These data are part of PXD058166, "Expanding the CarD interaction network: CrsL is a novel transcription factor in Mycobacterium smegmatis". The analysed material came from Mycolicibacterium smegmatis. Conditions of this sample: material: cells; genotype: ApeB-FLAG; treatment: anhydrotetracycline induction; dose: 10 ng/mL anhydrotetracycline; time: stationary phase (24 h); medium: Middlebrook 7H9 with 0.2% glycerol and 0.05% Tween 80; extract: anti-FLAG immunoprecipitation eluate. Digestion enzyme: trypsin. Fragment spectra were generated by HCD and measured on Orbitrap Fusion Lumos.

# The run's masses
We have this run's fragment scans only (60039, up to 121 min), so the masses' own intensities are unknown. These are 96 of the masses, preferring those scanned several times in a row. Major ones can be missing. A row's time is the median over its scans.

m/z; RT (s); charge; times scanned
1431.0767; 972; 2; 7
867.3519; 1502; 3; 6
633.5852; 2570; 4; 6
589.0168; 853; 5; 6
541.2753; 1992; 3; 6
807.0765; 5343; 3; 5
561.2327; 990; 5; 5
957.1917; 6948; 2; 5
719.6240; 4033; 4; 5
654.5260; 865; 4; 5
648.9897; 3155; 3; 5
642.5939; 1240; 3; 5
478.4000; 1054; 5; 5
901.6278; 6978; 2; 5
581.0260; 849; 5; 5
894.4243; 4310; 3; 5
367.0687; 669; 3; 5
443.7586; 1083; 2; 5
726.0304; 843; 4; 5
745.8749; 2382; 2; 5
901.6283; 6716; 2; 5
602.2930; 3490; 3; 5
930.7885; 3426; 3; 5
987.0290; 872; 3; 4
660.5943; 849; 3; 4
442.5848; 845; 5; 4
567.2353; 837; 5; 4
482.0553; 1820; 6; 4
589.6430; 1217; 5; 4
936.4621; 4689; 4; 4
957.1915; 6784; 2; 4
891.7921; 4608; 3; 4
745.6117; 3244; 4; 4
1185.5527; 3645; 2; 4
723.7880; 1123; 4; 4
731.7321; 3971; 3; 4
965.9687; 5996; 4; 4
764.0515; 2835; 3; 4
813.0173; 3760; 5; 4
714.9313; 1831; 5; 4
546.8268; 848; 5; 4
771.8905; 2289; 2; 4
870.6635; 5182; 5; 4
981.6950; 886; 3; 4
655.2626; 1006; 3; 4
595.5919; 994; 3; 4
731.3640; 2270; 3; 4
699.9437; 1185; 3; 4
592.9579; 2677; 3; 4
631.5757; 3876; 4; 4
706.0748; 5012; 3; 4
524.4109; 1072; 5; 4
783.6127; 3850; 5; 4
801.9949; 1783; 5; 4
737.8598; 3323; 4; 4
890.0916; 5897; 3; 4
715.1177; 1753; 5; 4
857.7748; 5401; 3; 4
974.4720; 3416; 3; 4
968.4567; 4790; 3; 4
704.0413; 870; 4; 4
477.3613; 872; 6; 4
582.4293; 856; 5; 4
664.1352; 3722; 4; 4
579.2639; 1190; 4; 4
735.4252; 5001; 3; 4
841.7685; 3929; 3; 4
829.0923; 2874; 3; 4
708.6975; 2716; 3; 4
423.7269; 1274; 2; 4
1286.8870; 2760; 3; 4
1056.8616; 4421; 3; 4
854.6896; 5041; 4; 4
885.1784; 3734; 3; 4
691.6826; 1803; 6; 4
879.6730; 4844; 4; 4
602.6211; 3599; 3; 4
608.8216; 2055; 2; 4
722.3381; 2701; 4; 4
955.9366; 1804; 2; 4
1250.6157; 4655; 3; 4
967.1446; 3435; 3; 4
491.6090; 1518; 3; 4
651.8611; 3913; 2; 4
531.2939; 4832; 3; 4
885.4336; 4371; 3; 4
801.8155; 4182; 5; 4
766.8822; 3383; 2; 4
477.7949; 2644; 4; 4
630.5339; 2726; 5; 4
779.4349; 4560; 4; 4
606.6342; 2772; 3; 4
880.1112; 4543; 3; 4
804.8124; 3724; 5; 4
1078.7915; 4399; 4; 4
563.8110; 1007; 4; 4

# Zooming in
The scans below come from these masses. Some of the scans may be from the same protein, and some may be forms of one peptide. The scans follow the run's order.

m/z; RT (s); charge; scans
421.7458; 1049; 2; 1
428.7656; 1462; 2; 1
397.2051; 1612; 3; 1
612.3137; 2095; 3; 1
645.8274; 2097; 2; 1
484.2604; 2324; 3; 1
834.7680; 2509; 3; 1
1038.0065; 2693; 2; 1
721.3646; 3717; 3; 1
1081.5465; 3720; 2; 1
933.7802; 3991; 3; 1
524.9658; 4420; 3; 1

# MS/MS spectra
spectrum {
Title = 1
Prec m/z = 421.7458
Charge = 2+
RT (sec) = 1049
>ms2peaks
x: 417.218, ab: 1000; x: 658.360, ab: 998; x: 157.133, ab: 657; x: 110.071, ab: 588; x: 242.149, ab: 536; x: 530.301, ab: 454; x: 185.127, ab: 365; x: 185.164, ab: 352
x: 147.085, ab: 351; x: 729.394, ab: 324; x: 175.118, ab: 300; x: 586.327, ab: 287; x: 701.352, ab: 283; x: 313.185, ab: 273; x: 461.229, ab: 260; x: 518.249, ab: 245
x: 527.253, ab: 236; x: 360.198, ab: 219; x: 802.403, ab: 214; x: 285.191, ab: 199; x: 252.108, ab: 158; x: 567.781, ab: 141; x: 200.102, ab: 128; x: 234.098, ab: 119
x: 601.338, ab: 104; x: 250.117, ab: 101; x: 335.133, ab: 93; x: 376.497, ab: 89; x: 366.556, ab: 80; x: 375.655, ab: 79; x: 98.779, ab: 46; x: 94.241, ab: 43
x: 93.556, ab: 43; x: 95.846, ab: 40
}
Candidate: LAGALGGAGR
Estimated probability: 99%
From: PTS system, Fru family protein, IIABC components (MSMEG_0085, A0QNL3)
Fragment annotation: y5 at 417.218; y8 at 658.360; a2 at 157.133; b3 at 242.149; y6 at 530.301; b2 at 185.127; y9 at 729.394; y1 at 175.118; b4 at 313.185; y4 at 360.198; a4 at 285.191; int. AGA at 200.102; y7 at 601.338

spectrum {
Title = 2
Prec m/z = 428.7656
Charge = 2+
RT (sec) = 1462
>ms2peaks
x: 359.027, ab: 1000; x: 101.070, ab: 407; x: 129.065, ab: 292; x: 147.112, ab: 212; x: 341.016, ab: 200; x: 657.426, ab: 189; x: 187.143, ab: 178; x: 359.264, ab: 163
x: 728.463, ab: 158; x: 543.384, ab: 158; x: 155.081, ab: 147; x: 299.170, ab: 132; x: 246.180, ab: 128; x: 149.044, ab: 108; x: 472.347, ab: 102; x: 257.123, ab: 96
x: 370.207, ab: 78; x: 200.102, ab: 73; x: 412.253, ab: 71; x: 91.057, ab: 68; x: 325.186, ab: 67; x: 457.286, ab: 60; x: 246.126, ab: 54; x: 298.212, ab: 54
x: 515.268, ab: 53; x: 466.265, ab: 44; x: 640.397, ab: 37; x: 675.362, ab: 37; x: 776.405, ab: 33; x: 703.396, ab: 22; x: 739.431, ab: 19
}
Candidate: GAANALLVK
Estimated probability: 99%
From: Enolase (eno, A0R3B8)
Fragment annotation: a2 at 101.070; b2 at 129.065; y1 at 147.112; y6 at 657.426; y3 at 359.264; y7 at 728.463; y5 at 543.384; int. NAL at 299.170; y2 at 246.180; y4 at 472.347; int. AAN at 257.123; int. ANAL at 370.207; b3 at 200.102; int. NALL at 412.253; int. ALL at 298.212; y6-NH3 at 640.397

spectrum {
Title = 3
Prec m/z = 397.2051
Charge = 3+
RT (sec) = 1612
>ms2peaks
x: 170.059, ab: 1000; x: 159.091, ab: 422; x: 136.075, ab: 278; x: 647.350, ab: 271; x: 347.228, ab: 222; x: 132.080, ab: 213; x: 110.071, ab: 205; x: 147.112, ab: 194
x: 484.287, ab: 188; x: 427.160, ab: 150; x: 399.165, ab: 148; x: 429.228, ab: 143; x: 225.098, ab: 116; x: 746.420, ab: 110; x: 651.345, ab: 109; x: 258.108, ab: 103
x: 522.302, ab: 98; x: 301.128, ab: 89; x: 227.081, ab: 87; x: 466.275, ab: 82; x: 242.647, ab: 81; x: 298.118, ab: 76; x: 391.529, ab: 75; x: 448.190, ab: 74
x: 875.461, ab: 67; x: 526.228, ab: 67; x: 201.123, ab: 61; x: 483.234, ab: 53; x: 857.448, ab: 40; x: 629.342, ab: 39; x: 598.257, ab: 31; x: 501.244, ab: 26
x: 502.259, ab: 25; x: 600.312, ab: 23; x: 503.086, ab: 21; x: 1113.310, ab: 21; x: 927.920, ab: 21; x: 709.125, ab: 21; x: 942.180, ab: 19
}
Candidate: WGAEVYHSLK
Estimated probability: 99%
From: Enolase (eno, A0R3B8)
Fragment annotation: imm. W at 159.091; imm. Y at 136.075; y5 at 647.350; y3 at 347.228; imm. H at 110.071; y1 at 147.112; y4 at 484.287; y7-H2O 2+ at 429.228; int. HS at 225.098; y6 at 746.420; int. GAE at 258.108; int. YH at 301.128; y4-H2O at 466.275; y4 2+ at 242.647; precursor-NH3 3+ at 391.529; y7 at 875.461; int. SL at 201.123; y7-H2O at 857.448; y5-H2O at 629.342; int. YHSL at 501.244; y9 2+ at 502.259

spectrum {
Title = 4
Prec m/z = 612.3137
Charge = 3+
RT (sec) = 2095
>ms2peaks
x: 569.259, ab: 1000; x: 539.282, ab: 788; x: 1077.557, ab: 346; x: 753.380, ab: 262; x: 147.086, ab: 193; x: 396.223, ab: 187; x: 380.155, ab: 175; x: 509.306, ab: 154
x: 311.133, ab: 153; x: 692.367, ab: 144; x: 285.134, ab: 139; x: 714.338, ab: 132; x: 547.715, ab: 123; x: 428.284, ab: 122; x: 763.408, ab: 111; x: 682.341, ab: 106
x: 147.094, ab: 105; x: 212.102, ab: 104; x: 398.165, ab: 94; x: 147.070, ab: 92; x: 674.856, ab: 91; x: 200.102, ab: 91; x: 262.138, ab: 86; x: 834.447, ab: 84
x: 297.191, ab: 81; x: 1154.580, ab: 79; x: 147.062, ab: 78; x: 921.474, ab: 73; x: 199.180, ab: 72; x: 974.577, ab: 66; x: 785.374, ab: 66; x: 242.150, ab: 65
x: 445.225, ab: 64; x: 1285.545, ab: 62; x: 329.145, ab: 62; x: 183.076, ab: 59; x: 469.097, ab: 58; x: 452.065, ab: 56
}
Candidate: EAQSATGLPGGIAIPHC(+57.02)R
Estimated probability: 90%
From: PTS system, Fru family protein, IIABC components (MSMEG_0085, A0QNL3)
Fragment annotation: y4 at 569.259; y10 2+ at 539.282; y10 at 1077.557; y6 at 753.380; int. PGGIA at 396.223; int. PGGIAI at 509.306; b3-H2O at 311.133; y4 2+ at 285.134; y5 at 682.341; int. PGG at 212.102; b4-H2O at 398.165; y13 2+ at 674.856; int. AQ at 200.102; int. GIA at 242.150; b3 at 329.145; b2-H2O at 183.076

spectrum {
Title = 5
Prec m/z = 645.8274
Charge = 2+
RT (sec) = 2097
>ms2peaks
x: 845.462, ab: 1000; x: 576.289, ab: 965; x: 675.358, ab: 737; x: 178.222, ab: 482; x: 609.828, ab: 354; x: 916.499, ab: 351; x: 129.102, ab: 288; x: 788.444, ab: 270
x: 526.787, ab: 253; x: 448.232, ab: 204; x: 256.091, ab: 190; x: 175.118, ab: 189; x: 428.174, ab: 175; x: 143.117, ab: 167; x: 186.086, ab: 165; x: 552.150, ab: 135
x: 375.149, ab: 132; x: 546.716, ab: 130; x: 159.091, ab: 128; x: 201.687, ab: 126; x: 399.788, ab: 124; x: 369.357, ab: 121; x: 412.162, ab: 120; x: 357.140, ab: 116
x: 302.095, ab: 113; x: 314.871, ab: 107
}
Candidate: ASDTAGLVGAAMAR
Estimated probability: 99%
From: PTS system, Fru family protein, IIABC components (MSMEG_0085, A0QNL3)
Fragment annotation: y9 at 845.462; y6 at 576.289; y7 at 675.358; y10 at 916.499; y8 at 788.444; y4 at 448.232; b3-H2O at 256.091; y1 at 175.118; b5-H2O at 428.174; b4 at 375.149; b4-H2O at 357.140

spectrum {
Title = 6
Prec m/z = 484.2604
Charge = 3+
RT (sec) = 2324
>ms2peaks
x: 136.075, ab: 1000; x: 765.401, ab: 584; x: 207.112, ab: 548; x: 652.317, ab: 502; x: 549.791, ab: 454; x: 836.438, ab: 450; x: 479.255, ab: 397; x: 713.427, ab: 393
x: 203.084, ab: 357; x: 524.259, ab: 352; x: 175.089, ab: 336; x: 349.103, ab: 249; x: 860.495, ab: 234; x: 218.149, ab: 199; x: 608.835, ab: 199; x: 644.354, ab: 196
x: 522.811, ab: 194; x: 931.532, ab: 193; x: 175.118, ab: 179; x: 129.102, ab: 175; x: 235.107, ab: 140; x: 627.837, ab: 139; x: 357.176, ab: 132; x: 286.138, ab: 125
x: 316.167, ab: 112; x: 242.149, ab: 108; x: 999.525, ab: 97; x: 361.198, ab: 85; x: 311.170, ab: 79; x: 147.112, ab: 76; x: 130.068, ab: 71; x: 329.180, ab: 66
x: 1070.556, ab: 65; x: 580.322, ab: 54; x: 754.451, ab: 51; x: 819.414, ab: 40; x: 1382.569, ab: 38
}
Candidate: YAGDLAFPRLEAK
Estimated probability: 99%
From: Enolase (eno, A0R3B8)
Fragment annotation: imm. Y at 136.075; a2 at 207.112; y6 at 713.427; y7 at 860.495; y2 at 218.149; y11 2+ at 608.835; y12 2+ at 644.354; y9 2+ at 522.811; y8 at 931.532; y1-H2O at 129.102; b2 at 235.107; int. AGDL at 357.176; int. GDL at 286.138; y1 at 147.112; y3-H2O at 329.180; y10 2+ at 580.322
Probable second peptide in the scan: MALQYWR/2 at m/z 484.24, with y1 at 175.118; b2 at 203.084; b3 at 316.167; y2 at 361.198; y3 at 524.259; y4 at 652.317; y5 at 765.401; y6 at 836.438

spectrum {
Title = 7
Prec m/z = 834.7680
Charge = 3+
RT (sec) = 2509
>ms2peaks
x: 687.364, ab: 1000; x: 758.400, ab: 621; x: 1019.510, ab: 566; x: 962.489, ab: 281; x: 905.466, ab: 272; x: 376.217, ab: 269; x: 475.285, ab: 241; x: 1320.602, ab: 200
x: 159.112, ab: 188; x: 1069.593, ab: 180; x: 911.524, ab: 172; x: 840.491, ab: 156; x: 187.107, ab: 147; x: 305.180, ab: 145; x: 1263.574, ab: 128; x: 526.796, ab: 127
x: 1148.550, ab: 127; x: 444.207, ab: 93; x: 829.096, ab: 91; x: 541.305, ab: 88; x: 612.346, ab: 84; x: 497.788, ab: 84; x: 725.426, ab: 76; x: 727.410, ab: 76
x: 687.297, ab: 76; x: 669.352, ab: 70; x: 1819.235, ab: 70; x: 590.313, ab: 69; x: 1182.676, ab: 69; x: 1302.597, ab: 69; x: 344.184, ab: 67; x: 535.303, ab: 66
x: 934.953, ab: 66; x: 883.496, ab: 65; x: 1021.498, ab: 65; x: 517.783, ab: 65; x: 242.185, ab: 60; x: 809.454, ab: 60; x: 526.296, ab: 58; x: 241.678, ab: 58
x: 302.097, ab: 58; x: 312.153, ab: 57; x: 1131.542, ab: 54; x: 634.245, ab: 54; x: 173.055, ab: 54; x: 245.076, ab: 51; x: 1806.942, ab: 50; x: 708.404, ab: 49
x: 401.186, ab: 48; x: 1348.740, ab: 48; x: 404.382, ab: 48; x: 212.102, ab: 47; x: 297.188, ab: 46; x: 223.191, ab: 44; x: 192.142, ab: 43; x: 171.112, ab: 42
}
Candidate: SVLKNQGLATGLGDEGGFAPDVAGTK
Estimated probability: 99%
From: Enolase (eno, A0R3B8)
Fragment annotation: y7 at 687.364; y8 at 758.400; y11 at 1019.510; y10 at 962.489; y9 at 905.466; y4 at 376.217; y5 at 475.285; y14 at 1320.602; a2 at 159.112; b11 at 1069.593; b9 at 911.524; b8 at 840.491; b2 at 187.107; y3 at 305.180; y13 at 1263.574; y12 at 1148.550; b10-H2O 2+ at 497.788; b7 at 727.410; y7-H2O at 669.352; y6 at 590.313; b12 at 1182.676; y14-H2O at 1302.597; y7 2+ at 344.184; b11 2+ at 535.303; int. LK at 242.185; b11-H2O 2+ at 526.296; int. GDE at 302.097; int. PDV at 312.153; int. GD at 173.055; int. DE at 245.076; int. GL at 171.112

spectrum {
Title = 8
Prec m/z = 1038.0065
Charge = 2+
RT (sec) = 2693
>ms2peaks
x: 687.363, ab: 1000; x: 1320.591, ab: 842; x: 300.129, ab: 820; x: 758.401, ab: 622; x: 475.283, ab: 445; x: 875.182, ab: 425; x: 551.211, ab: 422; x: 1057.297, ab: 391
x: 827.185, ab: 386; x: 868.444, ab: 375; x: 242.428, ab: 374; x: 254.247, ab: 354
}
Against scan 7, this peptide measures about 427.28 Da lighter. Recurring here: scan 7's y5, y7, y8 and y14. Moved by the same mass: scan 7's b7 to 300.129 (b3 here).
Candidate: NQGLATGLGDEGGFAPDVAGTK
Estimated probability: 60%
Other possibilities: anything else (prob. 40%)
From: Enolase (eno, A0R3B8), if the peptide is right
Fragment annotation: y7 at 687.363; y14 at 1320.591; b3 at 300.129; y8 at 758.401; y5 at 475.283

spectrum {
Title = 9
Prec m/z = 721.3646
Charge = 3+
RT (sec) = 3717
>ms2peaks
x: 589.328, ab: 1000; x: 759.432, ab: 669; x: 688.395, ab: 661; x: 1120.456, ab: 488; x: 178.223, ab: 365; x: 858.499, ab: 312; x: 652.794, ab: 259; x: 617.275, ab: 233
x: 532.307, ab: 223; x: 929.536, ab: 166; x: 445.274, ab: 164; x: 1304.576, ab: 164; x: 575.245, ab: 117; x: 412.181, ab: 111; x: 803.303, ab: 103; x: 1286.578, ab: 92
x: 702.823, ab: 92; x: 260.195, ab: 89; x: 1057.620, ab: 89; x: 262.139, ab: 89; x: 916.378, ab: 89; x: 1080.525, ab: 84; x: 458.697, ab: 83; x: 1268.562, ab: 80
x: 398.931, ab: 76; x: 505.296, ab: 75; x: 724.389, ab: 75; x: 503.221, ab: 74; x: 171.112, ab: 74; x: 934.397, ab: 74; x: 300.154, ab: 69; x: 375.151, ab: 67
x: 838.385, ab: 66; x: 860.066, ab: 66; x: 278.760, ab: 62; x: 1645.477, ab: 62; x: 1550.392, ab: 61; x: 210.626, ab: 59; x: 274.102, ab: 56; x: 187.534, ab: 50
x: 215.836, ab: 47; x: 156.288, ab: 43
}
Candidate: SGETEDTTIADLAVAVGSGQIK
Estimated probability: 99%
From: Enolase (eno, A0R3B8)
Fragment annotation: y6 at 589.328; y8 at 759.432; y7 at 688.395; b11 at 1120.456; y9 at 858.499; y5 at 532.307; y10 at 929.536; y4 at 445.274; b13 at 1304.576; b8-H2O at 803.303; b13-H2O at 1286.578; y2 at 260.195; b9-H2O at 916.378; int. AV at 171.112; b9 at 934.397; int. IAD at 300.154; b4 at 375.151; b3 at 274.102

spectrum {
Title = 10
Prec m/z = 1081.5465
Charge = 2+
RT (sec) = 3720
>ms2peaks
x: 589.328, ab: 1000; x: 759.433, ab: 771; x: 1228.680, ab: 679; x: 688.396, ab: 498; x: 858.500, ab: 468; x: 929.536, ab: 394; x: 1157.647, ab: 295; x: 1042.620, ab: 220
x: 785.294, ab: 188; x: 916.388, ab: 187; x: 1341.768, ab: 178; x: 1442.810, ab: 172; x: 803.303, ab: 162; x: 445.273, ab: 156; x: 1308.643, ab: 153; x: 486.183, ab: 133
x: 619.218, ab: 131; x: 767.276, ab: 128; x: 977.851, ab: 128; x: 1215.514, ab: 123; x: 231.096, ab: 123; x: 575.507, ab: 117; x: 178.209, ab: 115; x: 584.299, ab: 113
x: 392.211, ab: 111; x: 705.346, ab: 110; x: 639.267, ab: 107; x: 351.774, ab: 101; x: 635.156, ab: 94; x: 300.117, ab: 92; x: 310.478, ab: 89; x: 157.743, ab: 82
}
The same neutral mass as scan 9, at another charge and at about the same time. Shared peaks include that scan's y4, y6, y7, y8, y9 and y10.
Candidate: SGETEDTTIADLAVAVGSGQIK
Estimated probability: 99%
From: Enolase (eno, A0R3B8)
Fragment annotation: y6 at 589.328; y8 at 759.433; y13 at 1228.680; y7 at 688.396; y9 at 858.500; y10 at 929.536; y12 at 1157.647; y11 at 1042.620; b9-H2O at 916.388; y14 at 1341.768; y15 at 1442.810; b8-H2O at 803.303; y4 at 445.273; b5-H2O at 486.183; b6 at 619.218; int. ET at 231.096

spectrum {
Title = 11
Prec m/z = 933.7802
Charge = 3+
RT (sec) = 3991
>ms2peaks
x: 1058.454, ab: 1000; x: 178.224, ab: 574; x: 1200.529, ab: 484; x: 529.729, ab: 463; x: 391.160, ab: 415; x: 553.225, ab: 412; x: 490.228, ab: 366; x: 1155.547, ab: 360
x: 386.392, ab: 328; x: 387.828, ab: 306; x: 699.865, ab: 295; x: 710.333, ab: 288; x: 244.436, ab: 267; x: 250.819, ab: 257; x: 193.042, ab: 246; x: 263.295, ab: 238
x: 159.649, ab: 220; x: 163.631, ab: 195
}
Candidate: VDFGAPDGPADLAFLIAAPESGGSEHMK
Estimated probability: 60%
Other possibilities: anything else (prob. 40%)
From: PTS system, Fru family protein, IIABC components (MSMEG_0085, A0QNL3), if the peptide is right
Fragment annotation: y10 at 1058.454; y12 at 1200.529; y10 2+ at 529.729; int. DFGA at 391.160; int. PDGPAD at 553.225; b5 at 490.228

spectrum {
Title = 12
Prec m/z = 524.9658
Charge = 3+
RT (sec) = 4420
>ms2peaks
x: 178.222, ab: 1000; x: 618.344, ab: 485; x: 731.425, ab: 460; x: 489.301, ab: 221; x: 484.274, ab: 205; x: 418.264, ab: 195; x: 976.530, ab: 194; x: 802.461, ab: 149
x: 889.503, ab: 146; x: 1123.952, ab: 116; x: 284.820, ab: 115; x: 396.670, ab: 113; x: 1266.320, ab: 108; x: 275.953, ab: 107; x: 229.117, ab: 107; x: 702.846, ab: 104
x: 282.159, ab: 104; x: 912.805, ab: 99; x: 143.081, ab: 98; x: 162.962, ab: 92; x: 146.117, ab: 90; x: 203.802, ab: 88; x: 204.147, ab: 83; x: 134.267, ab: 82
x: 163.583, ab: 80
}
Candidate: AALDLISSAIEATGLK
Estimated probability: 99%
From: Enolase (eno, A0R3B8)
Fragment annotation: y6 at 618.344; y7 at 731.425; y5 at 489.301; b5 at 484.274; y4 at 418.264; y10 at 976.530; y8 at 802.461; y9 at 889.503; int. LD at 229.117; b2 at 143.081

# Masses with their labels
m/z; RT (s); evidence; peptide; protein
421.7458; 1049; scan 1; LAGALGGAGR; PTS system, Fru family protein, IIABC components (A0QNL3)
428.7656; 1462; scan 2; GAANALLVK; eno
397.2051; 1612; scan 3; WGAEVYHSLK; eno
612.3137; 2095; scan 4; EAQSATGLPGGIAIPHC(+57.02)R; PTS system, Fru family protein, IIABC components (A0QNL3)
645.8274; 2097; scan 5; ASDTAGLVGAAMAR; PTS system, Fru family protein, IIABC components (A0QNL3)
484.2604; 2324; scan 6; YAGDLAFPRLEAK; eno
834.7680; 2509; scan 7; SVLKNQGLATGLGDEGGFAPDVAGTK; eno
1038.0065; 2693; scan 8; NQGLATGLGDEGGFAPDVAGTK (uncertain); eno, if the peptide is right
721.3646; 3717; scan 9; SGETEDTTIADLAVAVGSGQIK; eno
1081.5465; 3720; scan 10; SGETEDTTIADLAVAVGSGQIK; eno
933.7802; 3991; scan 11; VDFGAPDGPADLAFLIAAPESGGSEHMK (uncertain); PTS system, Fru family protein, IIABC components (A0QNL3), if the peptide is right
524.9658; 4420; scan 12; AALDLISSAIEATGLK; eno

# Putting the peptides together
- Scans 1, 4 and 5: 3 peptides of PTS system, Fru family protein, IIABC components (MSMEG_0085, A0QNL3). These scans cover residues 28-69 of its 671 residues. Scan 11 may belong here too.
- Scans 2, 3, 6, 7, 9, 10 and 12: 6 peptides of Enolase (eno, A0R3B8). These scans cover residues 180-231, 327-335, 365-386 and 415-427 of its 427 residues. Scan 8 may belong here too.